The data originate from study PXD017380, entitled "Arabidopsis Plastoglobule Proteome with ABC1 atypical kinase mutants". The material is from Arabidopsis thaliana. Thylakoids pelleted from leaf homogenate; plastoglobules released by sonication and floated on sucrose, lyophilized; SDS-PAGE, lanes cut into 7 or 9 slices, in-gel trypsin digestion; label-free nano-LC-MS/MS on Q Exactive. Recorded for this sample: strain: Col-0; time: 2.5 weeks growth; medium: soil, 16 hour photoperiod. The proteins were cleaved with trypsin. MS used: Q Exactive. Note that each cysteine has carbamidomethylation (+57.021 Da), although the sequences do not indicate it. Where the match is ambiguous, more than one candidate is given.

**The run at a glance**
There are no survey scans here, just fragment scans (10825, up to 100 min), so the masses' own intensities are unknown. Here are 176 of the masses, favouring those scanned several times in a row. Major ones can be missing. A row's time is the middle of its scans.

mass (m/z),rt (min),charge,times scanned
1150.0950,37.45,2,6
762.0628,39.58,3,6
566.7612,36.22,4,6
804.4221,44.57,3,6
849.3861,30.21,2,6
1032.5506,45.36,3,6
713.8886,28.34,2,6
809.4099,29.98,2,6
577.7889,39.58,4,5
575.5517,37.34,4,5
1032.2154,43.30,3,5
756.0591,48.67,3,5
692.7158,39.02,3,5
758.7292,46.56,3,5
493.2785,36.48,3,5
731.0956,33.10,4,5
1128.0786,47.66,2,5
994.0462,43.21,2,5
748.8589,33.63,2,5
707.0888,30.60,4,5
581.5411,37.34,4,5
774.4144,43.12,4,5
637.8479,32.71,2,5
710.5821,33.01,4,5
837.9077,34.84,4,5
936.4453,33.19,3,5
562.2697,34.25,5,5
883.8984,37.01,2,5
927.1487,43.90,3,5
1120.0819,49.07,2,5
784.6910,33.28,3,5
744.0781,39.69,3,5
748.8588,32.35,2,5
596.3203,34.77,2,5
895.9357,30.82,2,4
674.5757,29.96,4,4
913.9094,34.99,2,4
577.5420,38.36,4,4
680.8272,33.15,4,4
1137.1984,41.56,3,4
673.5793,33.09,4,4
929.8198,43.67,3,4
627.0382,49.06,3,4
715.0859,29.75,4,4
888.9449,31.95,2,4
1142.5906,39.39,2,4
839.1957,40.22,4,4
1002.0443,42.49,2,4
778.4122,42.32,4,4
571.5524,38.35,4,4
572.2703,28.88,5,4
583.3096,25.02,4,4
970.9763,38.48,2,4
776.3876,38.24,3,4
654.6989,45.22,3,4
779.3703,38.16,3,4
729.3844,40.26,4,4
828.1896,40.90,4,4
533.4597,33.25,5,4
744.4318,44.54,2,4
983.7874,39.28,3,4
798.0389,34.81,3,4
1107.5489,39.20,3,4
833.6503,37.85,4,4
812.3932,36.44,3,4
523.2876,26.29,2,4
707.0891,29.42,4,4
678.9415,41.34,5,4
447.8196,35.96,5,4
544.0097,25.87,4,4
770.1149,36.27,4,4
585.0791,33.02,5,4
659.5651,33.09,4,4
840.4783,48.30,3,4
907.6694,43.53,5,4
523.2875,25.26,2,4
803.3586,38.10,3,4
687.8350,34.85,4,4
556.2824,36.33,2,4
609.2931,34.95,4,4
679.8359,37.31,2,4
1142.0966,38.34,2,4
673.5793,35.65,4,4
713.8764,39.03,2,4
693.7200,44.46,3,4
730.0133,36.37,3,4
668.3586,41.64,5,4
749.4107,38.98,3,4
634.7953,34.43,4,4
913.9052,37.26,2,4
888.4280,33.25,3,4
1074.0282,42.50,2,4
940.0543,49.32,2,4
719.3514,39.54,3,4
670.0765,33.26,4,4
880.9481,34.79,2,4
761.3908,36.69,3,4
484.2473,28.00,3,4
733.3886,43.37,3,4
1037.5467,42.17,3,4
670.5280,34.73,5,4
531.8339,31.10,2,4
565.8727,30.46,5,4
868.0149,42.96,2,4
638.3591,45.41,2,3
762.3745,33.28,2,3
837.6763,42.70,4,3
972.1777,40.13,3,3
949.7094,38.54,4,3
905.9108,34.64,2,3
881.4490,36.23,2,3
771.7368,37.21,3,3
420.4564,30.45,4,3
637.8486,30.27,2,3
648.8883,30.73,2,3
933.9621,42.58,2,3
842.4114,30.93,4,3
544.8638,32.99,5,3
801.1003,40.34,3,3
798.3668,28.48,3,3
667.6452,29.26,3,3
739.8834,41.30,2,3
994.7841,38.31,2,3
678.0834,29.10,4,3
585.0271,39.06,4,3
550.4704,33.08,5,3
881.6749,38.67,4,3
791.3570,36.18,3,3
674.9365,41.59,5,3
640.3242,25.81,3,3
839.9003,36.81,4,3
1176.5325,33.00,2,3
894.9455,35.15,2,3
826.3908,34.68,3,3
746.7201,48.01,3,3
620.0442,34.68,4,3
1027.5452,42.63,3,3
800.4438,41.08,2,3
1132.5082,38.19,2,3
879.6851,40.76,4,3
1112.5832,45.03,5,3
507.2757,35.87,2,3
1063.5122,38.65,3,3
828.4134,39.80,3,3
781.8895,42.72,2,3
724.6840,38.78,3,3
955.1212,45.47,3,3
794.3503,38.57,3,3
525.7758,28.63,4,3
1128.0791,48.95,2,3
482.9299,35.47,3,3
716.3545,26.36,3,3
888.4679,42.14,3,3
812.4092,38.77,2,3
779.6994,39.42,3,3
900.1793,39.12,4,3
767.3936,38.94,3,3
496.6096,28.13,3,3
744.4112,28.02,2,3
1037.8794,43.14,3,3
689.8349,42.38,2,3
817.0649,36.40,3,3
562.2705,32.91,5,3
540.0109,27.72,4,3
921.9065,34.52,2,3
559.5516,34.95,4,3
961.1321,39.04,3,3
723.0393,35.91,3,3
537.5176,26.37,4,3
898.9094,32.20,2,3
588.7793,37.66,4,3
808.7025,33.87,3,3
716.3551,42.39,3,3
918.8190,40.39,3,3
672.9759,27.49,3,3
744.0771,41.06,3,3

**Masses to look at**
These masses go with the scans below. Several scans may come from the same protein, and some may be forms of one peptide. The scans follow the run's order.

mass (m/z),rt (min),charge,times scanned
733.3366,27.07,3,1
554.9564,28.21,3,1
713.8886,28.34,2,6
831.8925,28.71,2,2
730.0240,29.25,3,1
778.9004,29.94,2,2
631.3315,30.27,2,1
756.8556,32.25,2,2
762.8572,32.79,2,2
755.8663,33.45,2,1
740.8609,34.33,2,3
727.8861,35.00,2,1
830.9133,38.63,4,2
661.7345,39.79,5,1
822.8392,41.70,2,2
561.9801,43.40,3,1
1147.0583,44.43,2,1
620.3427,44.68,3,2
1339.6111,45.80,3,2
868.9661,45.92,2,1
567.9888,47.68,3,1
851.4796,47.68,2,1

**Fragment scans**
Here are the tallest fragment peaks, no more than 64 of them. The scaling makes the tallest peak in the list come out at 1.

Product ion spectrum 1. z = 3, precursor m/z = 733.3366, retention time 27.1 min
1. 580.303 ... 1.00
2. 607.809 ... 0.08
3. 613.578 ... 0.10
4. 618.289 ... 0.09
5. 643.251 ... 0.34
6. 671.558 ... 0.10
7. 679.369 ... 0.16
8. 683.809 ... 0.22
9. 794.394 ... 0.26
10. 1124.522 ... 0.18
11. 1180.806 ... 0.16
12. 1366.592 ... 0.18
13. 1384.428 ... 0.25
Matched peaks:
y5+: 580.30
y6+: 679.37
y7+: 794.39
y10+: 1124.52
y12+: 1366.59
y12++: 683.81
y11-NH3++: 618.29
Possible identities:
- GDISM[Oxidation]NVVNQNTDDVPHGNR (0.90)
From: Protein TIC236, chloroplastic (TIC236, F4ISL7)

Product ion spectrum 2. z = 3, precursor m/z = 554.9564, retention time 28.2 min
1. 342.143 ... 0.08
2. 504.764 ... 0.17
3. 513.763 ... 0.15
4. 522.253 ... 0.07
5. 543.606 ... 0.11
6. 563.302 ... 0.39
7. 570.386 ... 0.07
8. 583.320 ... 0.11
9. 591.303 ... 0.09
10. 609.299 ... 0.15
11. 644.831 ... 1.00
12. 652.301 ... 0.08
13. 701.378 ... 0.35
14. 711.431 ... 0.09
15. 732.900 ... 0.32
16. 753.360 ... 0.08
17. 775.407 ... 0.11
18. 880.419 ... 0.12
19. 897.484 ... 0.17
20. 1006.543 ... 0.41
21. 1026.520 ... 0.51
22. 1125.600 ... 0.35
Matched peaks:
y5+: 583.32
y8+: 897.48
y9+: 1026.52
y9++: 513.76
y10+: 1125.60
y10++: 563.30
y11++: 644.83
y12++: 701.38
y9-H2O++: 504.76
Possible identities:
- NFIYVEADKEAHVK (0.90)
From: Putative transcription elongation factor SPT5 homolog 1 (At4g08350, Q9STN3)

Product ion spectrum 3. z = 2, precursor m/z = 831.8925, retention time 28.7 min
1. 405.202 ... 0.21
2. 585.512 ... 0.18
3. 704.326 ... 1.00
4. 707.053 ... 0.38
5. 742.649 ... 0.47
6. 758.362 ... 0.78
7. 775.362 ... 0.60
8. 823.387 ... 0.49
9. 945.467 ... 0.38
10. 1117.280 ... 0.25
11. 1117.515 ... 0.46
Matched peaks:
y6+: 704.33
y7+: 775.36
y9+: 945.47
y15++: 758.36
p-NH3++: 823.39
Possible identities:
- FPSTNGNGLAPSDTER (0.90)
From: Protein CELLULOSE SYNTHASE INTERACTIVE 1 (CSI1, F4IIM1)

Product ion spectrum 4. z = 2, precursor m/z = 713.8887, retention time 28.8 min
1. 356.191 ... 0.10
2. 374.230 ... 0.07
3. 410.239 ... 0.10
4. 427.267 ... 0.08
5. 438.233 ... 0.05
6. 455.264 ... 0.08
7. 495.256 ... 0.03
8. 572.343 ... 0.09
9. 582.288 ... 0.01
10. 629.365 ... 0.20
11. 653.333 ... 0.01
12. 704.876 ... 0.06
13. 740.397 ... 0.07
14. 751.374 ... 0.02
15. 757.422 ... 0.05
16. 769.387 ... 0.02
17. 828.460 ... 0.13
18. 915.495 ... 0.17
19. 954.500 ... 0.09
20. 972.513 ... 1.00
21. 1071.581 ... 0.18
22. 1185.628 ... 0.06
Matched peaks:
y6+: 572.34
y7+: 629.37
y8+: 757.42
y9+: 828.46
y10+: 915.50
y11+: 972.51
y12+: 1071.58
y13+: 1185.63
b4+: 356.19
b5+: 455.26
y8-NH3+: 740.40
y11-H2O+: 954.50
b5-NH3+: 438.23
b6-NH3+: 495.26
b7-NH3+: 582.29
b8-NH3+: 653.33
a5+: 427.27
p-H2O++: 704.88
Possible identities:
- LGANVGSAQGPTGLGK (0.99)
From: Photosystem II CP43 reaction center protein (psbC, P56778)

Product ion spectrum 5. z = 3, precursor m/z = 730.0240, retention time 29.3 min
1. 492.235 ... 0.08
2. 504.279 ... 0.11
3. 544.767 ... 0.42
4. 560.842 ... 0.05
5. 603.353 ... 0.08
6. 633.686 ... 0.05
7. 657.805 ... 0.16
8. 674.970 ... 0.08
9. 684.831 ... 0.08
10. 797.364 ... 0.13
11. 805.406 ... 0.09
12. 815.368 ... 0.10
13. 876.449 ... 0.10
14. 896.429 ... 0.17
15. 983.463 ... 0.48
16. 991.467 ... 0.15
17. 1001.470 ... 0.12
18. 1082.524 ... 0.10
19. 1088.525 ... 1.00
Matched peaks:
y5+: 504.28
y6+: 603.35
y8+: 805.41
y9+: 876.45
y10+: 991.47
y11+: 1088.53
y11++: 544.77
b7+: 815.37
b9+: 1001.47
b7-H2O+: 797.36
b8-H2O+: 896.43
b9-H2O+: 983.46
b9-H2O++: 492.24
b10-H2O+: 1082.52
Possible identities:
- VYHQEASVSVPDASDVGVNSK (0.90)
From: Transducin family protein / WD-40 repeat family protein (At2g46560, F4IJ68)

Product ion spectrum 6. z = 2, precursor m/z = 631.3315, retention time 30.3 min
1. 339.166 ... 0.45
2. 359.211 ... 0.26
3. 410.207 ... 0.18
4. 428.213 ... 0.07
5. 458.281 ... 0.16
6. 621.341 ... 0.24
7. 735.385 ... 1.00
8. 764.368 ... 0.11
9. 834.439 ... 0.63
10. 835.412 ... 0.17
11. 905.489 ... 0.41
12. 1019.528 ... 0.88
Matched peaks:
y3+: 359.21
y4+: 458.28
y5+: 621.34
y6+: 735.39
y7+: 834.44
y8+: 905.49
y9+: 1019.53
b4+: 428.21
b3-H2O+: 339.17
b4-H2O+: 410.21
Possible identities:
- EINAVNYVSPR (0.99)
From: Photosystem II CP43 reaction center protein (psbC, P56778)

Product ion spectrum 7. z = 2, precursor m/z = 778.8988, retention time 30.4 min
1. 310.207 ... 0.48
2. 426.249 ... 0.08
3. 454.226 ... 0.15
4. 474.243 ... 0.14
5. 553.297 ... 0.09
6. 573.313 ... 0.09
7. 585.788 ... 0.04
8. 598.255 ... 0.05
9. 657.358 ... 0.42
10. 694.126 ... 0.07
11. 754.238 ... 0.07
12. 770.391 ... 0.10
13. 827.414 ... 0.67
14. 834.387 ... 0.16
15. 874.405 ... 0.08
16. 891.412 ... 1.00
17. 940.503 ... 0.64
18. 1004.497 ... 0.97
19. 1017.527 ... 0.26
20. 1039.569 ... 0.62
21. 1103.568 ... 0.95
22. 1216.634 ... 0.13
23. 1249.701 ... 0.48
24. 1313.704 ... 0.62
Matched peaks:
y4+: 474.24
y5+: 573.31
y7+: 834.39
y8+: 891.41
y9+: 1004.50
y10+: 1103.57
y11+: 1216.63
y12+: 1313.70
y12++: 657.36
b4+: 454.23
b5+: 553.30
y8-CH4SO+: 827.41
y9-CH4SO+: 940.50
y10-CH4SO+: 1039.57
y12-CH4SO+: 1249.70
p-NH3++: 770.39
Possible identities:
- DQPIVLGNM[Oxidation]VNNAR (0.99)
From: Protein CELLULOSE SYNTHASE INTERACTIVE 1 (CSI1, F4IIM1)

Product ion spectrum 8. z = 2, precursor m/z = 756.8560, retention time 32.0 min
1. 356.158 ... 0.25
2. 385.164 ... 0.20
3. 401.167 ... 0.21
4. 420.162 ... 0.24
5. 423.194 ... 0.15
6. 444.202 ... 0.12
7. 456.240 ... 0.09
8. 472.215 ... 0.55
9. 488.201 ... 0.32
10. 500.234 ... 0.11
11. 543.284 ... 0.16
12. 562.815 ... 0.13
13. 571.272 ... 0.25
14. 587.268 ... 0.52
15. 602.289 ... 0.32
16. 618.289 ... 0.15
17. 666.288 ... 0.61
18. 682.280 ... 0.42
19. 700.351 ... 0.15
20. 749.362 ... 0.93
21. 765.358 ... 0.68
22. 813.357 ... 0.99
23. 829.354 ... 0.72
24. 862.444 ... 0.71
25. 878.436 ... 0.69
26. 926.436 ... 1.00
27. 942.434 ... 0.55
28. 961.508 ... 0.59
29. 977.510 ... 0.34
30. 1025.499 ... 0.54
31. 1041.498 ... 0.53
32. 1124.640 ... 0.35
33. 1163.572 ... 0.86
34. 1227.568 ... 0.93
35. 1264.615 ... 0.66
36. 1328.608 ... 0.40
Matched peaks: none made
Possible identities: none found

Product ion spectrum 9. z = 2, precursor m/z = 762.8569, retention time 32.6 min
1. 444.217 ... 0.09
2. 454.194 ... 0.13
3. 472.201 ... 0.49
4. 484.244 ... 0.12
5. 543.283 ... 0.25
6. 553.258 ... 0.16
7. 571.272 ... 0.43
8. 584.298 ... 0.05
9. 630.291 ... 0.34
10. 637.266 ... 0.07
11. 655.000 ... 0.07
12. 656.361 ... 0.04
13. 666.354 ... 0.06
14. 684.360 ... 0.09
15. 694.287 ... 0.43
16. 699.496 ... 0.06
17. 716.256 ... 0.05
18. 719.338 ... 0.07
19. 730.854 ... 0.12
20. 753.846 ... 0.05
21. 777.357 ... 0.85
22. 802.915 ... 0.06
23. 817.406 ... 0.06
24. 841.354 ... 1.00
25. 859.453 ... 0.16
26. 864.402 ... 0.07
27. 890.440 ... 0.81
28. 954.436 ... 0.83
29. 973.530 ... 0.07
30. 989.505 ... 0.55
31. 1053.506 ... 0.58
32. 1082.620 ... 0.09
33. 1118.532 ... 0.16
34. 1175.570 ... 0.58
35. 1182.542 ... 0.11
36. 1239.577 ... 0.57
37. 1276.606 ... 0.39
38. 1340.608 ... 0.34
Matched peaks:
y5+: 637.27
y6+: 694.29
y7+: 841.35
y8+: 954.44
y9+: 1053.51
y10+: 1182.54
y11+: 1239.58
y12+: 1340.61
y13++: 719.34
b5+: 472.20
b6+: 571.27
b7+: 684.36
y7-CH4SO+: 777.36
y8-CH4SO+: 890.44
y9-CH4SO+: 989.51
y11-CH4SO+: 1175.57
b5-H2O+: 454.19
b6-H2O+: 553.26
b7-H2O+: 666.35
a7+: 656.36
p-CH4SO++: 730.85
p-H2O++: 753.85
internal-PTGEV: 484.24
Possible identities:
- SPTGEVIFGGET[Formyl]M[Oxidation]R (0.85)
From: Photosystem II CP43 reaction center protein (psbC, P56778)

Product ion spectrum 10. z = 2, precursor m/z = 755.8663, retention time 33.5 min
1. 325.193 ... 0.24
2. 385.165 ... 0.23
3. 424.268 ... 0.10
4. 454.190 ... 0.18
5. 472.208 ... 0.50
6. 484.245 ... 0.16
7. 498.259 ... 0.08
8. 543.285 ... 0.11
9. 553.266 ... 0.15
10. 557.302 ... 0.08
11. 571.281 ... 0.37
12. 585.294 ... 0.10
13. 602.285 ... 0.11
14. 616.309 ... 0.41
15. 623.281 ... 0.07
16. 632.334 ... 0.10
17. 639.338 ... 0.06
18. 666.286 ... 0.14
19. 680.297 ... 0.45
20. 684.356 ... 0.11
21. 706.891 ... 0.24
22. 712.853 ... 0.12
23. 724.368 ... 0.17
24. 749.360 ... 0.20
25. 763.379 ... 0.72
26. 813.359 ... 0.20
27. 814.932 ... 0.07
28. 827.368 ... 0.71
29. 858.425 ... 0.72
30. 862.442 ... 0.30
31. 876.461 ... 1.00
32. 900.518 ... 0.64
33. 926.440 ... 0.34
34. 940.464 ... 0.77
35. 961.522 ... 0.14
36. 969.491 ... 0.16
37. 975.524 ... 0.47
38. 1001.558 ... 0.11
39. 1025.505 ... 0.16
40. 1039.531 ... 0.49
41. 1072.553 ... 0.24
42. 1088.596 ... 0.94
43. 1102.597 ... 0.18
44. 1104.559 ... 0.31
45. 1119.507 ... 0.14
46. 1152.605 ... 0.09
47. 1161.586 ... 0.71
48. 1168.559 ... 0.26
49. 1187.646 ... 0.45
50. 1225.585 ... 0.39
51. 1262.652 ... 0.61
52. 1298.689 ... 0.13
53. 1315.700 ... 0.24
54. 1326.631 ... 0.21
Compared with scan 9, the neutral mass is about 13.98 Da lighter. Recurring here: scan 9's b5+, b6+ and b7+. Shifted by that mass: that scan's y5+ to 623.28, y6+ to 680.30, y7+ to 827.37, y8+ to 940.46, y9+ to 1039.53.
Matched peaks:
y5+: 623.28
y6+: 680.30
y7+: 827.37
y8+: 940.46
y9+: 1039.53
y10+: 1168.56
y11+: 1225.59
y12+: 1326.63
b5+: 472.21
b6+: 571.28
b7+: 684.36
y8-CH4SO+: 876.46
y9-CH4SO+: 975.52
y10-CH4SO+: 1104.56
y11-CH4SO+: 1161.59
b5-H2O+: 454.19
b6-H2O+: 553.27
Possible identities:
- SPTGEVIFGGE[Methyl]TM[Oxidation]R (0.80)
- SPTGEVIFGGETM[Oxidation]R[Methyl] (0.10)
From: Photosystem II CP43 reaction center protein (psbC, P56778)

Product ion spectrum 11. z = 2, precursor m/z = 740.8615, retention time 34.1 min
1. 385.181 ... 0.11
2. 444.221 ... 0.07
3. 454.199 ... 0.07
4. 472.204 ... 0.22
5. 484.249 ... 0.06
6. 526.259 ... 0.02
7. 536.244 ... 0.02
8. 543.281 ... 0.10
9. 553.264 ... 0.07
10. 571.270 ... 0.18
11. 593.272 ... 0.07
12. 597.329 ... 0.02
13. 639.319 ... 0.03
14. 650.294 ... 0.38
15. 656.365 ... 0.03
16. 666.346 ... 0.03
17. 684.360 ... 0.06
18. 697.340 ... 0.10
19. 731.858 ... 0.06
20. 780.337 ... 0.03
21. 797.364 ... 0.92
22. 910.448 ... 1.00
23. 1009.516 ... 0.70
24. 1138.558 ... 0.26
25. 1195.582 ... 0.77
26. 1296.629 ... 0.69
Compared with scan 9, the neutral mass is about 43.99 Da lighter. Recurring here: that scan's b5+, b6+ and b7+. Shifted by that mass: that scan's y5+ to 593.27, y6+ to 650.29, y7+ to 797.36, y8+ to 910.45, y9+ to 1009.52.
Matched peaks:
y4+: 536.24
y5+: 593.27
y6+: 650.29
y7+: 797.36
y8+: 910.45
y9+: 1009.52
y10+: 1138.56
y11+: 1195.58
y12+: 1296.63
y13++: 697.34
b5+: 472.20
b6+: 571.27
b7+: 684.36
y7-NH3+: 780.34
b5-H2O+: 454.20
b6-H2O+: 553.26
b7-H2O+: 666.35
a6+: 543.28
a7+: 656.37
p-H2O++: 731.86
internal-PTGEVI: 597.33
Possible identities:
- SPTGEVIFGGETMR (0.99)
From: Photosystem II CP43 reaction center protein (psbC, P56778)

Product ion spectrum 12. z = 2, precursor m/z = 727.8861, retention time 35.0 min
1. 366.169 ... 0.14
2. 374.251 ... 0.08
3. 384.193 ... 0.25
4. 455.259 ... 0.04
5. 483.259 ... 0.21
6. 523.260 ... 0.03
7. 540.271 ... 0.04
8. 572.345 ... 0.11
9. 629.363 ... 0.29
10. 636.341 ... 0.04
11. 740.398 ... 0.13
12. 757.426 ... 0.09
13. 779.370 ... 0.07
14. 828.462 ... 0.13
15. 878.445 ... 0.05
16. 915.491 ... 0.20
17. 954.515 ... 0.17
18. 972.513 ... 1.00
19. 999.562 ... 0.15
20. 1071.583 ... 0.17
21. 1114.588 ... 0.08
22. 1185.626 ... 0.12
Against scan 4, the neutral mass is about 27.99 Da heavier. Shared peaks include that scan's y6+, y7+, y8+, y9+, y10+, y11+, y12+ and y13+. Shifted by that mass: that scan's b4+ to 384.19, b5+ to 483.26.
Matched peaks:
y6+: 572.35
y7+: 629.36
y8+: 757.43
y9+: 828.46
y10+: 915.49
y11+: 972.51
y12+: 1071.58
y13+: 1185.63
b4+: 384.19
b5+: 483.26
y8-NH3+: 740.40
y11-H2O+: 954.52
Possible identities:
- [Formyl]-LGANVGSAQGPTGLGK (0.85)
From: Photosystem II CP43 reaction center protein (psbC, P56778)

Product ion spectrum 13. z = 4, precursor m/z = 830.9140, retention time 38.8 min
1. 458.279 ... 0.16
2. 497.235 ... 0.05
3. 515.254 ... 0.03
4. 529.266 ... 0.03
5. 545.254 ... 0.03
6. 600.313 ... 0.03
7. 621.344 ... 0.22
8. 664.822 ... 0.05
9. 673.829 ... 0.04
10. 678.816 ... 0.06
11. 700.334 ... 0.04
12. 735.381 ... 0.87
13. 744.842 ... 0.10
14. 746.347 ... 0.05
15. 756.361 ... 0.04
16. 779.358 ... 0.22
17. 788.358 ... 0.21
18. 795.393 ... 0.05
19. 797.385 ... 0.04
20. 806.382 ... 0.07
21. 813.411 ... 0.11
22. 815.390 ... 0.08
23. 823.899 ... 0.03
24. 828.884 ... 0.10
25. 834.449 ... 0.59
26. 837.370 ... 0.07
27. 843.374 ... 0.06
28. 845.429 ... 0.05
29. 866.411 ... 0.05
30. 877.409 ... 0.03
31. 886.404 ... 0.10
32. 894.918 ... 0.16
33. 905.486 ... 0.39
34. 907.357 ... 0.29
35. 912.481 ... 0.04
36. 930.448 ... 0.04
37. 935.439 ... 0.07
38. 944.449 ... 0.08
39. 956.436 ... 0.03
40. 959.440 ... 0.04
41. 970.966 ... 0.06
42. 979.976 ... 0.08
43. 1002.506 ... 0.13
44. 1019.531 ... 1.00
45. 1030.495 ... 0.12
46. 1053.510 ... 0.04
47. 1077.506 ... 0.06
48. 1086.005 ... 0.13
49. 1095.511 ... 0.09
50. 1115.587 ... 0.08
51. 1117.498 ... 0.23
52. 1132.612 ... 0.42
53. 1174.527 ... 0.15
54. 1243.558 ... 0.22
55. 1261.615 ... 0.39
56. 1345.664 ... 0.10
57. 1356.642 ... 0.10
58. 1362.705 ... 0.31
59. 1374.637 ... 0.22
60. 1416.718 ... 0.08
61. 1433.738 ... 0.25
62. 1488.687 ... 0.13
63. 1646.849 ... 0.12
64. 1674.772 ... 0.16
Relative to scan 6, the neutral mass is about 2058.98 Da heavier. Recurring here: that scan's y4+, y5+, y6+, y7+, y8+ and y9+.
Matched peaks:
y4+: 458.28
y5+: 621.34
y6+: 735.38
y7+: 834.45
y8+: 905.49
y9+: 1019.53
y10+: 1132.61
y12+: 1362.71
y13+: 1433.74
y16+: 1646.85
b8+: 907.36
b10+: 1117.50
b11+: 1174.53
b13+: 1374.64
b14+: 1488.69
b14++: 744.84
b15++: 788.36
b16+: 1674.77
b17++: 866.41
b18++: 894.92
b19++: 944.45
b20++: 979.98
b21++: 1030.50
y9-NH3+: 1002.51
y10-NH3+: 1115.59
y12-NH3+: 1345.66
y13-NH3+: 1416.72
b10-CH4SO+: 1053.51
b12-H2O+: 1243.56
b13-H2O+: 1356.64
b13-H2O++: 678.82
b15-H2O++: 779.36
b16-H2O++: 828.88
b18-NH3++: 886.40
b19-H2O++: 935.44
b20-H2O++: 970.97
b22-H2O++: 1086.01
Possible identities:
- SAEYM[Oxidation]THAPLGSLNSVGGVATEINAVNYVSPR (0.99)
From: Photosystem II CP43 reaction center protein (psbC, P56778)

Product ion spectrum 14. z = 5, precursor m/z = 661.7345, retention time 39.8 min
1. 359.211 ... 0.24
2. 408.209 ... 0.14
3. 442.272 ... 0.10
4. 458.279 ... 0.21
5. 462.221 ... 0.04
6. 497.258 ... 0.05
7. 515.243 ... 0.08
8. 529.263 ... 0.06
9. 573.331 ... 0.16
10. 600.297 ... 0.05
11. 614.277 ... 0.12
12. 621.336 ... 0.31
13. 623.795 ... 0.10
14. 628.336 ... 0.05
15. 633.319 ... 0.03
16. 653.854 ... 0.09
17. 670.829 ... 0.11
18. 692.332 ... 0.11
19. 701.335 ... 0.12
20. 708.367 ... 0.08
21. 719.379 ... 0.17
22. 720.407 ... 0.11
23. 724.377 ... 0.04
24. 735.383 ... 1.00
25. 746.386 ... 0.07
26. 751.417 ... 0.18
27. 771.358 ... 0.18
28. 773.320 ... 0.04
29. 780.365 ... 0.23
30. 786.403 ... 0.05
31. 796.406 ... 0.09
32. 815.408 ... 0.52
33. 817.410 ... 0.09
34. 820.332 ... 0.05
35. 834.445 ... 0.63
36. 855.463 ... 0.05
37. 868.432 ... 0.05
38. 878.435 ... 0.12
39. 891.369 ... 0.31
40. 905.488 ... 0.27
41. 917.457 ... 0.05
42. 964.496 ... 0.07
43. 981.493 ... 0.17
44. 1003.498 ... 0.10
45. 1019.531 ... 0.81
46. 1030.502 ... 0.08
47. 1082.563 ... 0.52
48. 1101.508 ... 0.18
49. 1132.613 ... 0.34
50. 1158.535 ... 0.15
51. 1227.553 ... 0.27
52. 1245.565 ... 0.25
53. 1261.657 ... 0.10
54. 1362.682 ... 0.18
Against scan 13, the neutral mass is about 15.99 Da lighter. Shared peaks include that scan's y4+, y5+, y6+, y7+, y8+, y9+ and y10+. Shifted by that mass, divided by the ion's charge: scan 13's b8+ to 891.37, b10+ to 1101.51, b11+ to 1158.54, b15++ to 780.37.
Matched peaks:
y4+: 458.28
y5+: 621.34
y6+: 735.38
y7+: 834.45
y8+: 905.49
y9+: 1019.53
y10+: 1132.61
y11+: 1261.66
b7+: 820.33
b8+: 891.37
b10+: 1101.51
b11+: 1158.54
b12+: 1245.57
b15++: 780.37
y13-H2O++: 708.37
b12-H2O+: 1227.55
b12-H2O++: 614.28
b15-H2O++: 771.36
Possible identities:
- SAEYMTHAPLGSLNSVGGVATEINAVNYVSPR (0.90)
From: Photosystem II CP43 reaction center protein (psbC, P56778)

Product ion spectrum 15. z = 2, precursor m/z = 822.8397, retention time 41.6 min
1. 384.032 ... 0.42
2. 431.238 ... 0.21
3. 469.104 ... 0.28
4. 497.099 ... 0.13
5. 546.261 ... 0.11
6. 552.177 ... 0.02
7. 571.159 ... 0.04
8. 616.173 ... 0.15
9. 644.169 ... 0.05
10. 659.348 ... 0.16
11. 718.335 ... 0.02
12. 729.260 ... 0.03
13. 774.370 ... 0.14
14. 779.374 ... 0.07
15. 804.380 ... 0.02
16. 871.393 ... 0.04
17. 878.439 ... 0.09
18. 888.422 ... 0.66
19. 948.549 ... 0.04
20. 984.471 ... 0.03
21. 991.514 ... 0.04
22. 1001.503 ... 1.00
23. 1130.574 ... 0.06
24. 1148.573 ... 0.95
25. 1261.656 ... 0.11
Matched peaks: none made
Possible identities: no reliable match

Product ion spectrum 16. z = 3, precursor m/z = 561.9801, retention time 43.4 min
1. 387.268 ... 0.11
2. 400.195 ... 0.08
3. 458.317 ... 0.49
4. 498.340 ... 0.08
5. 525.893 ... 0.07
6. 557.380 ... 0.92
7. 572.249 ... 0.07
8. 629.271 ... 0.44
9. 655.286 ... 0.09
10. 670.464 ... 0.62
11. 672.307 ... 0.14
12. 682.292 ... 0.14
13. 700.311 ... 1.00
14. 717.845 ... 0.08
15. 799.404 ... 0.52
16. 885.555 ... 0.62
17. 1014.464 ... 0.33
Matched peaks:
y3+: 387.27
y4+: 458.32
y5+: 557.38
y6+: 670.46
y8+: 885.56
b5+: 572.25
b6+: 629.27
b7+: 700.31
b8++: 400.20
b10+: 1014.46
b7-H2O+: 682.29
Possible identities:
- HESAFGAVSQLVAVLR (0.99)
From: Protein CELLULOSE SYNTHASE INTERACTIVE 1 (CSI1, F4IIM1)

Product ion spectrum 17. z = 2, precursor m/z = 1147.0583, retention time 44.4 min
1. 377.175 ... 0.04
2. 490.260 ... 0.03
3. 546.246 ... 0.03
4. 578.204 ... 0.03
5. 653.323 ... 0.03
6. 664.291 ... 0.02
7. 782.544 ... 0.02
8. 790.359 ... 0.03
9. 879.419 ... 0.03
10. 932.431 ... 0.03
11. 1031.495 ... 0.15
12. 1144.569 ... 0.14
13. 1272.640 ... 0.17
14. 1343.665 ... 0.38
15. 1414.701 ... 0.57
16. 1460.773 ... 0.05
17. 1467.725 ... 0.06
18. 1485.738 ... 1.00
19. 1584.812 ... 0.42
Matched peaks:
y3+: 377.18
y4+: 490.26
y5+: 653.32
y8+: 1031.50
y9+: 1144.57
y10+: 1272.64
y11+: 1343.67
y12+: 1414.70
y13+: 1485.74
y14+: 1584.81
b8+: 879.42
y13-H2O+: 1467.73
b5-H2O+: 578.20
b7-H2O+: 790.36
b9-H2O+: 932.43
Possible identities:
- YTDESLVAAAQLSYQYISDR (0.99)
From: Chaperone protein ClpC1, chloroplastic (CLPC1, Q9FI56)

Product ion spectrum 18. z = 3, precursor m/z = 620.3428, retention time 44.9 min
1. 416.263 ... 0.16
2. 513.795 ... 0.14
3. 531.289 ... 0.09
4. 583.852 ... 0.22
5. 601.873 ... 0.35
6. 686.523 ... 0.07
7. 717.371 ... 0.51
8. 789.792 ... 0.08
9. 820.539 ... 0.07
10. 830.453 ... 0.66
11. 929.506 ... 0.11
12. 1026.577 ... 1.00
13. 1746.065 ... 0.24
Matched peaks:
y3+: 416.26
y4+: 531.29
y5+: 717.37
y6+: 830.45
y8+: 1026.58
y8++: 513.80
Possible identities:
- IFSTEGVVPVLWDQLR (0.90)
From: Protein CELLULOSE SYNTHASE INTERACTIVE 1 (CSI1, F4IIM1)

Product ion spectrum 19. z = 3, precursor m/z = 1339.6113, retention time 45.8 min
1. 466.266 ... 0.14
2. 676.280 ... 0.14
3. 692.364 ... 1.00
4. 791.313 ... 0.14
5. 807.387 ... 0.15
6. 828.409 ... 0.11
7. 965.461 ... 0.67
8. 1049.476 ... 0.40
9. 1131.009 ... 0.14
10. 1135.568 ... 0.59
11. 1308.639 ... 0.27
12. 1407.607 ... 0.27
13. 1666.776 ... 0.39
Matched peaks:
y4+: 466.27
y6+: 692.36
y7+: 807.39
y9+: 965.46
y11+: 1135.57
y20++: 1049.48
y21++: 1131.01
Possible identities:
- YLGPFSENTPSYLTGEYPGDYGWDTAGLSADPETFAK (0.60)
From: Chlorophyll a-b binding protein 2.4, chloroplastic (LHCB2.4, Q9XF87) (or a close relative), if the peptide is right

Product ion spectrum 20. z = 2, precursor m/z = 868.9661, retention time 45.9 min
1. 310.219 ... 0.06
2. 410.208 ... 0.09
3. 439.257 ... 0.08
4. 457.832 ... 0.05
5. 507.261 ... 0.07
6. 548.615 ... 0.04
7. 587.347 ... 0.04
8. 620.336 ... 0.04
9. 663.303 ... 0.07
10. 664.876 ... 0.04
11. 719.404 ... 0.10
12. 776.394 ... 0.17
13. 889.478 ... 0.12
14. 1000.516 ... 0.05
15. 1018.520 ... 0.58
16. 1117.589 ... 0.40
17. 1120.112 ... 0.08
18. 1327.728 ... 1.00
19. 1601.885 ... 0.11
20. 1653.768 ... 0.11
Matched peaks:
y6+: 663.30
y7+: 776.39
y8+: 889.48
y9+: 1018.52
y10+: 1117.59
y12+: 1327.73
b4+: 410.21
b5+: 507.26
b6+: 620.34
b7+: 719.40
y9-H2O+: 1000.52
internal-PLVE: 439.26
Possible identities:
- [Gln->pyro-Glu]-QAVQPLVEILNTGSER (0.90)
From: Protein CELLULOSE SYNTHASE INTERACTIVE 1 (CSI1, F4IIM1)

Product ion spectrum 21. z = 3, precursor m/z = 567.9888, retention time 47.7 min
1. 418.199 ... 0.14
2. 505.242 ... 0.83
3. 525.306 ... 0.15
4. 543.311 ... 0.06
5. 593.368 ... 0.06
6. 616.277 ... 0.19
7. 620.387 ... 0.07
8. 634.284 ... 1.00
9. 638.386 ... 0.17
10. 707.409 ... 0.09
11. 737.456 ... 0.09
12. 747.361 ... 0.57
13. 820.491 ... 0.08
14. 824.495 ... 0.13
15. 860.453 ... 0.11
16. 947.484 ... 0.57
Matched peaks:
y4+: 418.20
y5+: 505.24
y6+: 634.28
y7+: 747.36
y8+: 860.45
y9+: 947.48
b6+: 543.31
y6-H2O+: 616.28
b6-H2O+: 525.31
b7-H2O+: 638.39
b8-H2O+: 737.46
b9-H2O+: 824.50
Possible identities:
- AGTVLTLVSLLESADGR (0.90)
From: Protein CELLULOSE SYNTHASE INTERACTIVE 1 (CSI1, F4IIM1)

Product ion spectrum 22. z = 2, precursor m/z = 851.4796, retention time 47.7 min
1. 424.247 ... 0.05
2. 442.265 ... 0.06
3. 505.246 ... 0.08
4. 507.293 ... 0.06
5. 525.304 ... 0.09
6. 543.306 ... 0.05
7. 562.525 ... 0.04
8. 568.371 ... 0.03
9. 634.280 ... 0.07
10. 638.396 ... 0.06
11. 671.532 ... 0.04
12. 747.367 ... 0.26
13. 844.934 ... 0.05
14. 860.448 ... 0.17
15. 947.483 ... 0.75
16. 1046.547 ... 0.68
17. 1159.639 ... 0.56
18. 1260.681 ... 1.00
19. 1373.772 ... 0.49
Same neutral mass as scan 21, in a different charge state and at about the same time. The peaks in common include scan 21's b6+, y5+, y6+, y7+, y8+ and y9+.
Matched peaks:
y5+: 505.25
y6+: 634.28
y7+: 747.37
y8+: 860.45
y9+: 947.48
y10+: 1046.55
y11+: 1159.64
y12+: 1260.68
y13+: 1373.77
b5+: 442.27
b6+: 543.31
b5-H2O+: 424.25
b6-H2O+: 525.30
b7-H2O+: 638.40
Possible identities:
- AGTVLTLVSLLESADGR (0.99)
From: Protein CELLULOSE SYNTHASE INTERACTIVE 1 (CSI1, F4IIM1)

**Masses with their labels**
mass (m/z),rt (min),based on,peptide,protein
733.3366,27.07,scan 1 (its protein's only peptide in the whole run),GDISM[Oxidation]NVVNQNTDDVPHGNR,TIC236 (rests on one peptide)
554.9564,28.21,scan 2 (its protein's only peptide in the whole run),NFIYVEADKEAHVK,At4g08350 (rests on one peptide)
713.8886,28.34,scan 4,LGANVGSAQGPTGLGK,psbC
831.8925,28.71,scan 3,FPSTNGNGLAPSDTER,CSI1
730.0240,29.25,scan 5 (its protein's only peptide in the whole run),VYHQEASVSVPDASDVGVNSK,Transducin family protein / WD-40 repeat family protein (F4IJ68) (rests on one peptide)
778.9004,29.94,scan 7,DQPIVLGNM[Oxidation]VNNAR,CSI1
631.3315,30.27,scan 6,EINAVNYVSPR,psbC
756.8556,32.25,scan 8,unknown,-
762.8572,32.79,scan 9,SPTGEVIFGGET[Formyl]M[Oxidation]R,psbC
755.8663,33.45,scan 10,SPTGEVIFGGE[Methyl]TM[Oxidation]R (site uncertain),psbC
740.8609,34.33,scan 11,SPTGEVIFGGETMR,psbC
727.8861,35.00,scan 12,[Formyl]-LGANVGSAQGPTGLGK,psbC
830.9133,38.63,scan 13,SAEYM[Oxidation]THAPLGSLNSVGGVATEINAVNYVSPR,psbC
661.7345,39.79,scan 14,SAEYMTHAPLGSLNSVGGVATEINAVNYVSPR,psbC
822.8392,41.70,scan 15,unknown,-
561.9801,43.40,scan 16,HESAFGAVSQLVAVLR,CSI1
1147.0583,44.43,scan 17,YTDESLVAAAQLSYQYISDR,CLPC1
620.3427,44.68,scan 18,IFSTEGVVPVLWDQLR,CSI1
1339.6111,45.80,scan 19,YLGPFSENTPSYLTGEYPGDYGWDTAGLSADPETFAK (uncertain),"LHCB2.4 (or a close relative), if the peptide is right"
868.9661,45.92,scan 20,[Gln->pyro-Glu]-QAVQPLVEILNTGSER,CSI1
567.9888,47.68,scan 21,AGTVLTLVSLLESADGR,CSI1
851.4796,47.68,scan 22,AGTVLTLVSLLESADGR,CSI1

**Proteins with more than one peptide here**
- Scans 3, 7, 16, 18, 20, 21 and 22: 6 peptides of Protein CELLULOSE SYNTHASE INTERACTIVE 1 (CSI1, F4IIM1). These scans cover residues 9-24, 187-202, 826-842, 908-921, 1277-1292 and 1323-1338 of its 2150 residues.
- Scans 4, 6, 9, 10, 11, 12, 13 and 14: 4 peptides of Photosystem II CP43 reaction center protein (psbC, P56778). These scans cover residues 324-339, 344-357 and 392-423 of its 473 residues.